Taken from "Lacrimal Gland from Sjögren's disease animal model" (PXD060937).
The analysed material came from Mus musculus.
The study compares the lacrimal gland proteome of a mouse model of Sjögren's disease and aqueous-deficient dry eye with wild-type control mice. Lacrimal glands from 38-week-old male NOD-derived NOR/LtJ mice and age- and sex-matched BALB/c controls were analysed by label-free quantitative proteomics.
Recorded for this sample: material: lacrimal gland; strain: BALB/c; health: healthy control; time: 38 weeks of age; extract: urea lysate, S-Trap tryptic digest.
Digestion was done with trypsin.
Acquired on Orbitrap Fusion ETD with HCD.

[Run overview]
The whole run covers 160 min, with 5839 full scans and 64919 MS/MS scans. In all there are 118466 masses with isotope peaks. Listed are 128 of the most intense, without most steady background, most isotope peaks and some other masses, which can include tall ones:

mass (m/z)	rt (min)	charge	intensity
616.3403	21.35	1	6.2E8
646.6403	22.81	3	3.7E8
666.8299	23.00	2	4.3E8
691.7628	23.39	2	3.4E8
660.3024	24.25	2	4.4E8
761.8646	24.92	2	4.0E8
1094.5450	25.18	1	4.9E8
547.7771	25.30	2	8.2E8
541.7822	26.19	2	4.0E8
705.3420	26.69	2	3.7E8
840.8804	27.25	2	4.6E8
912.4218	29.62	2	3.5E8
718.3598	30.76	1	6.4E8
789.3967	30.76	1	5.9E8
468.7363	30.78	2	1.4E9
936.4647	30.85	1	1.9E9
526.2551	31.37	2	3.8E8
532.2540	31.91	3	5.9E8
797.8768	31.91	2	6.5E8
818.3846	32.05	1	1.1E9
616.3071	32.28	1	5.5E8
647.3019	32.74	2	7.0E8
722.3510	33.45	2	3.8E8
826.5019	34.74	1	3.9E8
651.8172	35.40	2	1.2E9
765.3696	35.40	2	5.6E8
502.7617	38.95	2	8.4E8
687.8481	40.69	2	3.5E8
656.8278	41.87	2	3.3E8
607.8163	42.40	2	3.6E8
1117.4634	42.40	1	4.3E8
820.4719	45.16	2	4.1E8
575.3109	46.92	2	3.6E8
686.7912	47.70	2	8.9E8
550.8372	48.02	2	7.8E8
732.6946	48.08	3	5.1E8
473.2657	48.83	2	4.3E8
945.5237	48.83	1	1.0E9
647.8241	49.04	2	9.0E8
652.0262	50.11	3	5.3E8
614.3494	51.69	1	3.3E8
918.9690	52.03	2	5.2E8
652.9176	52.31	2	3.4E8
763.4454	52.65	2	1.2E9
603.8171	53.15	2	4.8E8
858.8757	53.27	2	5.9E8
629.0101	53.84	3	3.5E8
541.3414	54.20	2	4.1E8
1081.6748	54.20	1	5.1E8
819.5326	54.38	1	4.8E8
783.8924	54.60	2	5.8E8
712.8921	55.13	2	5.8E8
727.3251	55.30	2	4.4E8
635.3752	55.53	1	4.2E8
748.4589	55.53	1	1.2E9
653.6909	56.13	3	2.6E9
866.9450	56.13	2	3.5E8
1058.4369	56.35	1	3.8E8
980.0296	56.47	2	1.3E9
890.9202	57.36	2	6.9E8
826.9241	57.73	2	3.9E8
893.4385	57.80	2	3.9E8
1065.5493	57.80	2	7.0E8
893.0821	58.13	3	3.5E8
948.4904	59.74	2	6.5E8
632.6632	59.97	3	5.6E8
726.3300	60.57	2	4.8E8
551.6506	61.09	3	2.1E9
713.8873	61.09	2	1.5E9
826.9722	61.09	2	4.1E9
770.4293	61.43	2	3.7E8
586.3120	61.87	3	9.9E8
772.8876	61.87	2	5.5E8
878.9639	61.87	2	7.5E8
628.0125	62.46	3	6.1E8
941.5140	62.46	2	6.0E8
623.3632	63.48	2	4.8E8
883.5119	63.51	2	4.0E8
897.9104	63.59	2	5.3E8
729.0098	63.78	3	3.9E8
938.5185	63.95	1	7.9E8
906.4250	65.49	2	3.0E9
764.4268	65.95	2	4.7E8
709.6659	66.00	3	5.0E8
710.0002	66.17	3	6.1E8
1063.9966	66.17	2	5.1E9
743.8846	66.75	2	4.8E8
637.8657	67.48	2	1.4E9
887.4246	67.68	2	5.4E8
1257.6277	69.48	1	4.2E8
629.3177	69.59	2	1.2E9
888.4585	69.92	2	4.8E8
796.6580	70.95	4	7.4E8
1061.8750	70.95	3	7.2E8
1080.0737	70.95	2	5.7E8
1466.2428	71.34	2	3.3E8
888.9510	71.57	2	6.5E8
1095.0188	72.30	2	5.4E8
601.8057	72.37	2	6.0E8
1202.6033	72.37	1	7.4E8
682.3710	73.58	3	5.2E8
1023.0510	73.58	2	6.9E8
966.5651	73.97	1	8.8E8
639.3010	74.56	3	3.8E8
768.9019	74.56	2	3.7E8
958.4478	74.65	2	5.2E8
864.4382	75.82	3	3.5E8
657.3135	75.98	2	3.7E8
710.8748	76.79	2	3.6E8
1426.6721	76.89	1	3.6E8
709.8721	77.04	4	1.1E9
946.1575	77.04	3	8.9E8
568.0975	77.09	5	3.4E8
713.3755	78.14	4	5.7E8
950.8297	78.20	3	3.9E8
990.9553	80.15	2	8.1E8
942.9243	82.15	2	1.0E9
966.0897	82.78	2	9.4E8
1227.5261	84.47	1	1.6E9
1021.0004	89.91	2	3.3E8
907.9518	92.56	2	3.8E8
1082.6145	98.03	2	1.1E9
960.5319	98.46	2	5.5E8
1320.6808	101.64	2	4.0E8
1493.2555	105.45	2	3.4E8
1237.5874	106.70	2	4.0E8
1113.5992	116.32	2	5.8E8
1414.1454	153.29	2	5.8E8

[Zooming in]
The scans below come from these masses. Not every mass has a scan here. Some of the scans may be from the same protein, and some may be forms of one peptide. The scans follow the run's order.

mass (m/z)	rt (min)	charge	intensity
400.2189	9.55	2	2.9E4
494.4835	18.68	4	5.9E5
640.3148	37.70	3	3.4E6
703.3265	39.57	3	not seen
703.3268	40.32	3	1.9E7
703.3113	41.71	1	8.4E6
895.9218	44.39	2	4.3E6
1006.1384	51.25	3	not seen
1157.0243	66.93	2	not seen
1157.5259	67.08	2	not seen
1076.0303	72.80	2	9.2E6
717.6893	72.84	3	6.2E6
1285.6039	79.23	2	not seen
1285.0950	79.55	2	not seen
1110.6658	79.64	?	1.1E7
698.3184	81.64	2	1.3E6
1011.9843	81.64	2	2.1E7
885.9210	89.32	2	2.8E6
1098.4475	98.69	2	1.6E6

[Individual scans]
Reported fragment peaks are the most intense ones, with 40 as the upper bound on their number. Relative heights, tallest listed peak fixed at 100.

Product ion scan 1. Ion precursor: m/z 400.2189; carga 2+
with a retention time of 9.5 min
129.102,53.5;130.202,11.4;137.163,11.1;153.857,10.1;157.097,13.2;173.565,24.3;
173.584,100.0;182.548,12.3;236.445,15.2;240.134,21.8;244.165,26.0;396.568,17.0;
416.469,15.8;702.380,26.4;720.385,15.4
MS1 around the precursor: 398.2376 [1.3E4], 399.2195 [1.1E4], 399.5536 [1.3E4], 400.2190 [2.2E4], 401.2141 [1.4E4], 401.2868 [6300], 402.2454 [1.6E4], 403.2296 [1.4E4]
Fragment matches:
mz,ion
129.102,y1-H2O
244.165,y2
Peptide: KNPTDPK (prob. 0.60)
From: Delta(14)-sterol reductase LBR (Lbr, Q3U9G9), if the peptide is right

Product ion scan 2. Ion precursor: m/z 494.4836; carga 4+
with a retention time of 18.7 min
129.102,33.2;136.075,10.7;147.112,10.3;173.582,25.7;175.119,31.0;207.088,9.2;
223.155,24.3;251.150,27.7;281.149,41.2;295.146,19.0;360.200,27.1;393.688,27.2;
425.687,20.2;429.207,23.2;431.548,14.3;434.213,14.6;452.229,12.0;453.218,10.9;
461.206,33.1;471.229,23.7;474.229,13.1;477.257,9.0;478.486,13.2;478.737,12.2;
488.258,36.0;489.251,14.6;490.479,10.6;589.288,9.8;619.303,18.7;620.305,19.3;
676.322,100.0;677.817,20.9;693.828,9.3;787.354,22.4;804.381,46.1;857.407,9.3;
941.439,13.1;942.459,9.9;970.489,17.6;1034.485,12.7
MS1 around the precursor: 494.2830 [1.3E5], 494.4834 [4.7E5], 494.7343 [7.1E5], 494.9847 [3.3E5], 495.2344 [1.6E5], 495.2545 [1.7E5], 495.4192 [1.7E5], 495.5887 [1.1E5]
Fragment matches:
mz,ion
175.119,y1
223.155,a2
251.150,b2
295.146,b5++
360.200,y3
425.687,b7++
434.213,b4-H2O
452.229,b4
461.206,b8++
471.229,y8++
478.486,prec-CH4SO++++
478.737,prec-CH4SO++++ isotope
488.258,y4
589.288,b5
619.303,y5
620.305,y11++
676.322,y6
693.828,y12++
787.354,y7-NH3
804.381,y7
857.407,b8-CH4SO
941.439,y8
970.489,b9-CH4SO
1034.485,b9
Peptide: HLNSHM(ox)NALHQGMQANR (prob. 0.99)
From: Glucose-6-phosphate 1-dehydrogenase X (G6pdx, Q00612)

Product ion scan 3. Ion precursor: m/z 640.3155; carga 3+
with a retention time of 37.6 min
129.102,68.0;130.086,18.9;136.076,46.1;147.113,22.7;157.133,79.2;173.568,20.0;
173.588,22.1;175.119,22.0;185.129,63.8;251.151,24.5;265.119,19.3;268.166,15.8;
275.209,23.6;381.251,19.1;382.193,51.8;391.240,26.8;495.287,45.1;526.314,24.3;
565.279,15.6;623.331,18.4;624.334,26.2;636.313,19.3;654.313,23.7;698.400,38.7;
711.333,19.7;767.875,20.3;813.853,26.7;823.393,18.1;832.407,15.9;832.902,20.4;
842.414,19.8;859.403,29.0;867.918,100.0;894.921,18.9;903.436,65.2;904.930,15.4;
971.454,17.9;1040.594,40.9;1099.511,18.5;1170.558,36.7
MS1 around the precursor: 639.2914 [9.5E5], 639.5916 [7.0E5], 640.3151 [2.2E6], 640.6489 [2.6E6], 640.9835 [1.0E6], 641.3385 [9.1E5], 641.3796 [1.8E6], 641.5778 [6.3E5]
Fragment matches:
mz,ion
129.102,y1-H2O
130.086,y1-NH3
136.076,Imm-Y
147.113,y1
157.133,a2
185.129,b2
275.209,y2
495.287,y4
624.334,y5
654.313,y11++
711.333,y12++
767.875,y13++
823.393,y14-H2O++
832.407,y14++
832.902,y14++ isotope
842.414,y7
859.403,y15-NH3++
867.918,y15++
894.921,y16-NH3++
903.436,y16++
971.454,y8
1099.511,y9
1170.558,y10
Peptide: LAAELNHAQESMEGYKK (prob. 0.99)
From: Keratin, type II cuticular Hb1 (Krt81, Q9ERE2) (or a close relative), a common contaminant

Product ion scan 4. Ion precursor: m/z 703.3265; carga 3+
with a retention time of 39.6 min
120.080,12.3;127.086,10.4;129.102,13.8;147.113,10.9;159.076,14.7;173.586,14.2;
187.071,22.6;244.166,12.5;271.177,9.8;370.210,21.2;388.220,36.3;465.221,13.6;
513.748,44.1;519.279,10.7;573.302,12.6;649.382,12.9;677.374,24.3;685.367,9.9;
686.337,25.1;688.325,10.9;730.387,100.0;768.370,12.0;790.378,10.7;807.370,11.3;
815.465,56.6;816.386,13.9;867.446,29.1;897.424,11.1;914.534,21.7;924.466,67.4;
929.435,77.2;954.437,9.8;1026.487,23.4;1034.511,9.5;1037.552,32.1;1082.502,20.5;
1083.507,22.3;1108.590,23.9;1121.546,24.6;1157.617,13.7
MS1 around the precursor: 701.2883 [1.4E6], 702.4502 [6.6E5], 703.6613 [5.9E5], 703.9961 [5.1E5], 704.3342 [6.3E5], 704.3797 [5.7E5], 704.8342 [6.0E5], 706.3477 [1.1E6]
Fragment matches:
mz,ion
120.080,Imm-F
129.102,y1-H2O
147.113,y1
513.748,b9++
954.437,y8
1026.487,b9
1082.502,y9
1083.507,y9 isotope
Peptide: MM(ox)PHANKVTQTFGENMQK (prob. 0.30); else M(ox)MPHANKVTQTFGENMQK (prob. 0.25)
The peaks do not settle the modification site.
From: Apolipoprotein A-IV (Apoa4, P06728), if the peptide is right

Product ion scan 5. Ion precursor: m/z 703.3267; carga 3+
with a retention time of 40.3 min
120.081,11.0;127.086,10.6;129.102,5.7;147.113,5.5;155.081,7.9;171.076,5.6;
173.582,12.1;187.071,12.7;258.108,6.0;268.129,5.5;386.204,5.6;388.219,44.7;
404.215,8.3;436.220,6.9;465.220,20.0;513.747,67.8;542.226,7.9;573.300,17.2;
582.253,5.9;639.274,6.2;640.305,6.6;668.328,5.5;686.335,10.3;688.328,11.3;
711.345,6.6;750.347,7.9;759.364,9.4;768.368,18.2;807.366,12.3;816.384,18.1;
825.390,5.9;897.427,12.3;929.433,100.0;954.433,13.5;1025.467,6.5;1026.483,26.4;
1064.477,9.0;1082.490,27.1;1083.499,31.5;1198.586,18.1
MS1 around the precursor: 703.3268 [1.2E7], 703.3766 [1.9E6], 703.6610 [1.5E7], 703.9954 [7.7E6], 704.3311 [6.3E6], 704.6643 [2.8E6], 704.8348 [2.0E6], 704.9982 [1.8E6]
Fragment matches:
mz,ion
120.081,Imm-F
129.102,y1-H2O
147.113,y1
513.747,b9++
954.433,y8
1026.483,b9
1064.477,y9-H2O
1082.490,y9
1083.499,y9 isotope
Peptide: MM(ox)PHANKVTQTFGENMQK (prob. 0.35); else M(ox)MPHANKVTQTFGENMQK (prob. 0.25)
The peaks do not settle the modification site.
From: Apolipoprotein A-IV (Apoa4, P06728), if the peptide is right

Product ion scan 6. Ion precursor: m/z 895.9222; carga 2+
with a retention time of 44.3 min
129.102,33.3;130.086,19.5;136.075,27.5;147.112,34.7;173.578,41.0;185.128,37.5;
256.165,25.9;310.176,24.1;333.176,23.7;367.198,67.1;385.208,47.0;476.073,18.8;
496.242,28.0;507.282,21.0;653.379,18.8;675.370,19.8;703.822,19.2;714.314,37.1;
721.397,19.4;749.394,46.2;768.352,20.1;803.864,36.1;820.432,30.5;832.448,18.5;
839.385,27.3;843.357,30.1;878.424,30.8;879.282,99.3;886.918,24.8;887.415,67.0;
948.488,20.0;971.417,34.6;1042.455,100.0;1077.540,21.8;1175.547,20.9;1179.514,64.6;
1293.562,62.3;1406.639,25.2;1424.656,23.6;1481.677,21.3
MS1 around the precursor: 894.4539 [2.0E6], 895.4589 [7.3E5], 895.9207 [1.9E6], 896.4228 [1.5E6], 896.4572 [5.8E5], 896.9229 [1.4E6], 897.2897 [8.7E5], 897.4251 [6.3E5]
Compared with scan 3, this peptide measures about 128.09 Da lighter. Recurring here: scan 3's b2 and y1. Moved by the same mass: scan 3's y4 to 367.198 (y3 here), y5 to 496.242 (y4 here), y7 to 714.314 (y6 here), y8 to 843.357 (y7 here), y9 to 971.417 (y8 here).
Fragment matches:
mz,ion
129.102,y1-H2O
130.086,y1-NH3
136.075,Imm-Y
147.112,y1
185.128,b2
256.165,b3
310.176,y2
367.198,y3
385.208,b4
496.242,y4
703.822,y12++
714.314,y6
721.397,a7
749.394,b7
768.352,y13++
803.864,y14++
820.432,b8
839.385,y15++
843.357,y7
886.918,prec-H2O++
887.415,prec-NH3++
948.488,b9
971.417,y8
1042.455,y9
1077.540,b10
1179.514,y10
1293.562,y11
1406.639,y12
1424.656,b13
1481.677,b14
Peptide: LAAELNHAQESMEGYK (prob. 0.99)
From: Keratin, type II cuticular Hb1 (Krt81, Q9ERE2) (or a close relative), a common contaminant

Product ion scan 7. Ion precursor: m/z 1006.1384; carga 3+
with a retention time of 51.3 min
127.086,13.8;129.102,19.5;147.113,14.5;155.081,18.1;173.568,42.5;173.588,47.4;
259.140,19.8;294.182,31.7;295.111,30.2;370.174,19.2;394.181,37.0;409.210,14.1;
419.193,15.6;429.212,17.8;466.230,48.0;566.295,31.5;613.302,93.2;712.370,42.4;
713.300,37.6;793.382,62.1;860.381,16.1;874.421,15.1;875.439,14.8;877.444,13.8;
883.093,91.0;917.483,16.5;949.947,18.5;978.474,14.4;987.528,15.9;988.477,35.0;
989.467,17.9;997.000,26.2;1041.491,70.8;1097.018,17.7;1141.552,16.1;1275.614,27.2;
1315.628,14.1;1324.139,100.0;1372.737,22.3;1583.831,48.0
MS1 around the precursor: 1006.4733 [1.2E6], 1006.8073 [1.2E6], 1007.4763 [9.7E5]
Fragment matches:
mz,ion
127.086,a2
129.102,y1-H2O
147.113,y1
155.081,b2
370.174,b4
394.181,y7++
566.295,internal PPTAAQ
1041.491,y19++
1097.018,y20-NH3++
1141.552,y10
1275.614,y24++
1315.628,y25-NH3++
1324.139,y25++
Peptide: GPSQPPTAAQPSGPVNMEETRPEGGYFSK (prob. 0.90)
From: PALM2-AKAP2 fusion protein (Pakap, O54931)

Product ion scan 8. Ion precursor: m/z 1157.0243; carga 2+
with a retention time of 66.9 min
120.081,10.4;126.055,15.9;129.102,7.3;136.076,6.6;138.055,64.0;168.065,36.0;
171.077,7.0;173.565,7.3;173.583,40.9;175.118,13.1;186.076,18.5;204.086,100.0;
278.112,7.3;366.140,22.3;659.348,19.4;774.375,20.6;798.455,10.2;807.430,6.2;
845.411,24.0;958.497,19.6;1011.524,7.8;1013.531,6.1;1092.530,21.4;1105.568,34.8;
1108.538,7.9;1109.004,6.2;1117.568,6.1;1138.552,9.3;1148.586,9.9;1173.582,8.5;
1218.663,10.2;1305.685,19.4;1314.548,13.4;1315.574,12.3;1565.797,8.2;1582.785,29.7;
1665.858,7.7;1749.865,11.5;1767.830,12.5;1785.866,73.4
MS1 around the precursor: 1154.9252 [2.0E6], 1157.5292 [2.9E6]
Fragment matches:
mz,ion
120.081,Imm-F
136.076,Imm-Y
138.055,ox HexNAc fragment
168.065,ox HexNAc-2H2O
175.118,y1
186.076,ox HexNAc-H2O
204.086,ox HexNAc
278.112,b2
366.140,ox HexHexNAc
659.348,y5
774.375,y6
845.411,y7
958.497,y8
1105.568,y9
1218.663,y10
1305.685,y11
1582.785,Y0
1785.866,Y1
Peptide: N(HexNAc2Hex2)YSIFLADINQER (prob. 0.90)
From: Palmitoyl-protein thioesterase 1 (Ppt1, O88531)

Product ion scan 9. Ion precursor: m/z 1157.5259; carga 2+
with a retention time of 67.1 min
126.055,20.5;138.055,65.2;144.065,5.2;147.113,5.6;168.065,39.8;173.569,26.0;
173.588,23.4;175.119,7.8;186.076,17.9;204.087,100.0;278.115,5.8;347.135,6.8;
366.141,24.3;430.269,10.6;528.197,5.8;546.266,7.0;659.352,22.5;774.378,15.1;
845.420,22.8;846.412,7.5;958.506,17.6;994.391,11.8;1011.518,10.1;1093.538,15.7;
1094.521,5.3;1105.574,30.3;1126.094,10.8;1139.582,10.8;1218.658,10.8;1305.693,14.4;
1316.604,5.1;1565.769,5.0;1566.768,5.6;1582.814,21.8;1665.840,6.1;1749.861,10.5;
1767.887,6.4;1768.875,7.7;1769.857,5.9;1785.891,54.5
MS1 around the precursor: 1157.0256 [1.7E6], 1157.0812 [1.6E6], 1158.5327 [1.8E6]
Fragment matches:
mz,ion
138.055,ox HexNAc fragment
144.065,ox HexNAc fragment
168.065,ox HexNAc-2H2O
175.119,y1
186.076,ox HexNAc-H2O
204.087,ox HexNAc
278.115,b2
347.135,b3-H2O
366.141,ox HexHexNAc
528.197,ox Hex2HexNAc
546.266,y4
659.352,y5
774.378,y6
845.420,y7
958.506,y8
1105.574,y9
1218.658,y10
1305.693,y11
1582.814,Y0
1785.891,Y1
Peptide: N(HexNAc2Hex2)YSIFLADINQER with an M+1 precursor (prob. 0.90)
From: Palmitoyl-protein thioesterase 1 (Ppt1, O88531)

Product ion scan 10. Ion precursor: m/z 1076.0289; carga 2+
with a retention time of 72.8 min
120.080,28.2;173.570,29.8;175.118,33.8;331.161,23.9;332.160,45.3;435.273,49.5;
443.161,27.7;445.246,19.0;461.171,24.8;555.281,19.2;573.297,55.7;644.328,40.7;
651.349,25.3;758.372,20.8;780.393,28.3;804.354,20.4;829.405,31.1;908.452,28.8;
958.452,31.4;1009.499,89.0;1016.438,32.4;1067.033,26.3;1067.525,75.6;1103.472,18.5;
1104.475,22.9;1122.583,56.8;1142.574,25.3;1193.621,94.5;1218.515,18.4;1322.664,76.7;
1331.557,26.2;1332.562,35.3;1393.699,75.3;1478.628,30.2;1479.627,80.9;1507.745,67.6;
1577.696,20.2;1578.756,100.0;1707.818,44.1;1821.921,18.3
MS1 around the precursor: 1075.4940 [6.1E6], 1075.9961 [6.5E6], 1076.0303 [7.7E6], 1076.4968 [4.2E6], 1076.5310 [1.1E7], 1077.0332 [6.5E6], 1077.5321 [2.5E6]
Fragment matches:
mz,ion
120.080,Imm-F
175.118,y1
331.161,b3
435.273,y3
555.281,b5-H2O
644.328,b6
651.349,y5
758.372,b7
780.393,y6
829.405,b8
908.452,y7
958.452,b9
1009.499,y8
1067.033,prec-H2O++
1067.525,prec-NH3++
1122.583,y9
1142.574,b11
1193.621,y10
1322.664,y11
1393.699,y12
1507.745,y13
1707.818,y15
Peptide: KSDLEANAEALTQETDFLR (prob. 0.99)
From: Keratin, type II cuticular Hb1 (Krt81, Q9ERE2) (or a close relative), a common contaminant
Apparently also in the isolation window: SPFLQVFNNSPDESSYYR (2+, m/z 1075.49): b3 332.160, b4 445.246, y6 804.354, y8 1016.438, y9 1103.472, y11 1331.557, y12 1478.628, y13 1577.696

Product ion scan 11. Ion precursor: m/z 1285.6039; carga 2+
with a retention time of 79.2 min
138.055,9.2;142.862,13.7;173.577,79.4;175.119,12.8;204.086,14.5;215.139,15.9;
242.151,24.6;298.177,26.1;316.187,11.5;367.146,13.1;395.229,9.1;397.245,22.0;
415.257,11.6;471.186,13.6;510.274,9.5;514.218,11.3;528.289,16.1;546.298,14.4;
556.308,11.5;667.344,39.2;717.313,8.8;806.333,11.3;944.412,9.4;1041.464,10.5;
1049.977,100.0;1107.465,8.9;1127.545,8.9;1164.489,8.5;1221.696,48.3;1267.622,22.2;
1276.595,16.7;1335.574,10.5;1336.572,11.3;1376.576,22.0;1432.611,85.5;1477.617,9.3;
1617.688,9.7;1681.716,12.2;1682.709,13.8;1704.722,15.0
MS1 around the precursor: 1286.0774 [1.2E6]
Fragment matches:
mz,ion
175.119,y1
242.151,b2
298.177,internal PSL
395.229,internal PPSL
471.186,y3
1041.464,y19-NH3++
1049.977,y19++
1107.465,y9
1276.595,prec-NH3++
1432.611,y12
1617.688,y14
1704.722,y15
Peptide: LQTQPPSLSGQPPMYSGTLDC(mmts)FR with an M+1 precursor (prob. 0.90)
From: Mitochondrial carnitine/acylcarnitine carrier protein (Slc25a20, Q9Z2Z6)

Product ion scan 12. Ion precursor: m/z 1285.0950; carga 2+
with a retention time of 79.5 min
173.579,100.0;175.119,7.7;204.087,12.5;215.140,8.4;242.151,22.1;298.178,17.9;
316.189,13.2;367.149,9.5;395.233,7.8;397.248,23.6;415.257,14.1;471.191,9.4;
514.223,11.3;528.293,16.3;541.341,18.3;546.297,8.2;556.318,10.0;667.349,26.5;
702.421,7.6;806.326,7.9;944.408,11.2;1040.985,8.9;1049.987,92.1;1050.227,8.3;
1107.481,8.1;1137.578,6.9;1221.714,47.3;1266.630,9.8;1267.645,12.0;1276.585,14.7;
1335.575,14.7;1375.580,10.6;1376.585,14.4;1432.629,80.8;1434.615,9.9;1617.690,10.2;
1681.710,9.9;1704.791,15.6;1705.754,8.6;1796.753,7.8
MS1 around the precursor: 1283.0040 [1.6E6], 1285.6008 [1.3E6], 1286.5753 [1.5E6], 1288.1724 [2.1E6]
Fragment matches:
mz,ion
175.119,y1
242.151,b2
298.178,internal PSL
395.233,internal PPSL
471.191,y3
944.408,y8
1040.985,y19-H2O++
1049.987,y19++
1107.481,y9
1137.578,b11
1276.585,prec-NH3++
1335.575,y11
1432.629,y12
1617.690,y14
Peptide: LQTQPPSLSGQPPMYSGTLDC(mmts)FR (prob. 0.90)
From: Mitochondrial carnitine/acylcarnitine carrier protein (Slc25a20, Q9Z2Z6)

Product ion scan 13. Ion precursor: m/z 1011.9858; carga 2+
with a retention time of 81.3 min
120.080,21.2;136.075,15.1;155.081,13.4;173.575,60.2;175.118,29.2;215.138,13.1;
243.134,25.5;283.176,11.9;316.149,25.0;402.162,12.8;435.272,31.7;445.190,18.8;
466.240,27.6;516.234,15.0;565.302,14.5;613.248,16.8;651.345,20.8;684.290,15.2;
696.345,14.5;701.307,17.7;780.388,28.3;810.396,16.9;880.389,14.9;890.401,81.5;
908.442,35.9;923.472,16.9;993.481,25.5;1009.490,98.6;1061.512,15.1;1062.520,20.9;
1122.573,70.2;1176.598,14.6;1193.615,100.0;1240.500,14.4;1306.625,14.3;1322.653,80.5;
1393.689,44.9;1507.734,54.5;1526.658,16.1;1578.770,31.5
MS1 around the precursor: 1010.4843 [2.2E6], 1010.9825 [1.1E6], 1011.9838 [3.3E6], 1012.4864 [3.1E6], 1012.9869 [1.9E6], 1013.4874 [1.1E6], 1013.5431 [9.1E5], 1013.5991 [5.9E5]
Compared with scan 10, this peptide measures about 128.09 Da lighter. Recurring here: scan 10's y6, y7, y8, y9, y10, y11, y12 and y13. Moved by the same mass: that scan's b8 to 701.307 (b7 here).
Fragment matches:
mz,ion
120.080,Imm-F
175.118,y1
215.138,internal LT
243.134,internal LE
316.149,b3
435.272,y3
445.190,b4
613.248,b6-NH3
651.345,y5
701.307,b7
780.388,y6
908.442,y7
1009.490,y8
1122.573,y9
1193.615,y10
1322.653,y11
1393.689,y12
1507.734,y13
1578.770,y14
Peptide: SDLEANAEALTQETDFLR (prob. 0.99)
From: Keratin, type II cuticular Hb1 (Krt81, Q9ERE2) (or a close relative), a common contaminant

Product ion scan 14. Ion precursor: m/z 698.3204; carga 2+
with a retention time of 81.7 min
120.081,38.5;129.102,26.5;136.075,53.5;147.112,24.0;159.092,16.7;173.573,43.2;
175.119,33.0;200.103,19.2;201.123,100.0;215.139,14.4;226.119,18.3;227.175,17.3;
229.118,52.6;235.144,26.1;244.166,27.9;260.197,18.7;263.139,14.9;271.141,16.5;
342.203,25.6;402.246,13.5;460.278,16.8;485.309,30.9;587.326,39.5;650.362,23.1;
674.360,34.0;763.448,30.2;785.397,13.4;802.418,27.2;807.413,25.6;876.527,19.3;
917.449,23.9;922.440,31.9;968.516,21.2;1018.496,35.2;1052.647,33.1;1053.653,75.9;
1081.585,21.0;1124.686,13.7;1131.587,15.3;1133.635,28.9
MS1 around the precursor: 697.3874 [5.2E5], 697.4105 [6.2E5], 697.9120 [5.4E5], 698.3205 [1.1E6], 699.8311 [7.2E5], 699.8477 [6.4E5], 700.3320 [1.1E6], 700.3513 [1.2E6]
Fragment matches:
mz,ion
129.102,y1-H2O
147.112,y1
201.123,a2
229.118,b2
260.197,y2
460.278,y4
807.413,y7
922.440,y8
Peptide: DLNMDC(mmts)VVAEIK (prob. 0.99)
From: Keratin, type II cuticular Hb1 (Krt81, Q9ERE2) (or a close relative), a common contaminant

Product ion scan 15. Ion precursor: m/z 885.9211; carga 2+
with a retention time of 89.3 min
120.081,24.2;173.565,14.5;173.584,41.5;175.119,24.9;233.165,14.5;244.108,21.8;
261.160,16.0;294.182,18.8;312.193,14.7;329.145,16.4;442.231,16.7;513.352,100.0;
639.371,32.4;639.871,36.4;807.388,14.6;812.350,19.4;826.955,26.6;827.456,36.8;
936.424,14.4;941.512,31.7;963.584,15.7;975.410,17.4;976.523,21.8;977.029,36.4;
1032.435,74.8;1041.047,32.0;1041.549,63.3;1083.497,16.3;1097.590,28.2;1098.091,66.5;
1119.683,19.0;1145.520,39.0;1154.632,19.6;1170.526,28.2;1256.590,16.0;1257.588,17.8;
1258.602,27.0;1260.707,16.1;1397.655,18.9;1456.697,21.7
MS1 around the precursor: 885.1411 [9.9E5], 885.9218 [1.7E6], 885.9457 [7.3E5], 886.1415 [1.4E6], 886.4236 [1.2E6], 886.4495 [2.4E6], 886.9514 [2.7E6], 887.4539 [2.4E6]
Fragment matches:
mz,ion
244.108,b2
812.350,y7
975.410,y8
1032.435,y9
1145.520,y10
1258.602,y11
1456.697,y13
Peptide: GWAPTLIGYSMQGLC(mmts)K (prob. 0.90)
From: Solute carrier family 25 member 3 (Slc25a3, Q8VEM8)

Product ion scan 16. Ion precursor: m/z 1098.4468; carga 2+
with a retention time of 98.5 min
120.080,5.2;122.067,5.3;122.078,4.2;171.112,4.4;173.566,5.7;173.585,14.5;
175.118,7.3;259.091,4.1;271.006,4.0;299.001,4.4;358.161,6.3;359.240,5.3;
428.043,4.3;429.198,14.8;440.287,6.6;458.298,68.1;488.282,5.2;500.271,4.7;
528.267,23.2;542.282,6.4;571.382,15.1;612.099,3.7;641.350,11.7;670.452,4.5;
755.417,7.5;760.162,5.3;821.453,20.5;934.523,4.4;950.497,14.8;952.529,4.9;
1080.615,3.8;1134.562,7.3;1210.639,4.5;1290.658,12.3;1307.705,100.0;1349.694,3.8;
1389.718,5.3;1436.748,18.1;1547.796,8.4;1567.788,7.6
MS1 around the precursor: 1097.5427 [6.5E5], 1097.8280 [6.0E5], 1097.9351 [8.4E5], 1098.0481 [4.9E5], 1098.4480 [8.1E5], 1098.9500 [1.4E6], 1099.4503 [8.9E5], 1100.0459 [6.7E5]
Fragment matches:
mz,ion
120.080,Imm-F
175.118,y1
271.006,a2
299.001,b2
359.240,y3
428.043,b3
488.282,y4
612.099,b5-NH3
760.162,b6
821.453,y7
950.497,y8
1210.639,y10
1290.658,y11-NH3
1307.705,y11
1436.748,y12
1567.788,y13
Peptide: C(mmts)C(mmts)ESNMEPLFEGYIEALR (prob. 0.99)
From: Keratin, type II cuticular Hb1 (Krt81, Q9ERE2) (or a close relative), a common contaminant

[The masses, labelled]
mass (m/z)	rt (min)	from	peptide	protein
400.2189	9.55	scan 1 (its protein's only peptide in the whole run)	KNPTDPK (uncertain)	Lbr, if the peptide is right (rests on one peptide)
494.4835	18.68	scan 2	HLNSHM(ox)NALHQGMQANR	G6pdx
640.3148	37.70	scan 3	LAAELNHAQESMEGYKK	Krt81 (or a close relative), a contaminant
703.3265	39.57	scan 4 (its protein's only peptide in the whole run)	MM(ox)PHANKVTQTFGENMQK (only a guess)	Apoa4, if the peptide is right (rests on one peptide)
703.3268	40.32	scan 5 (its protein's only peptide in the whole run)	MM(ox)PHANKVTQTFGENMQK (only a guess)	Apoa4, if the peptide is right (rests on one peptide)
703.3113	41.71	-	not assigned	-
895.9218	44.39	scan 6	LAAELNHAQESMEGYK	Krt81 (or a close relative), a contaminant
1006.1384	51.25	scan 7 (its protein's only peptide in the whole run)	GPSQPPTAAQPSGPVNMEETRPEGGYFSK	Pakap (rests on one peptide)
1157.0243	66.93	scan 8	N(HexNAc2Hex2)YSIFLADINQER	Ppt1
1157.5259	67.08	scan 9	N(HexNAc2Hex2)YSIFLADINQER with an M+1 precursor	Ppt1
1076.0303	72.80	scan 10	KSDLEANAEALTQETDFLR	Krt81 (or a close relative), a contaminant
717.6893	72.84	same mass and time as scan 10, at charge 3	KSDLEANAEALTQETDFLR	Krt81 (or a close relative), a contaminant
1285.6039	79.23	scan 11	LQTQPPSLSGQPPMYSGTLDC(mmts)FR with an M+1 precursor	Slc25a20
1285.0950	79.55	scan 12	LQTQPPSLSGQPPMYSGTLDC(mmts)FR	Slc25a20
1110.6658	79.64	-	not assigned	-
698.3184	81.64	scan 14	DLNMDC(mmts)VVAEIK	Krt81 (or a close relative), a contaminant
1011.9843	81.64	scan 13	SDLEANAEALTQETDFLR	Krt81 (or a close relative), a contaminant
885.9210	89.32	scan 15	GWAPTLIGYSMQGLC(mmts)K	Slc25a3
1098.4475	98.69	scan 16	C(mmts)C(mmts)ESNMEPLFEGYIEALR	Krt81 (or a close relative), a contaminant

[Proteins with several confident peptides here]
- Scans 3, 6, 10, 13, 14 and 16: 6 peptides of Keratin, type II cuticular Hb1 (Krt81, Q9ERE2), a common contaminant. These scans cover residues 146-163, 176-192, 222-240 and 268-279 of its 481 residues. Each could also come from a close relative.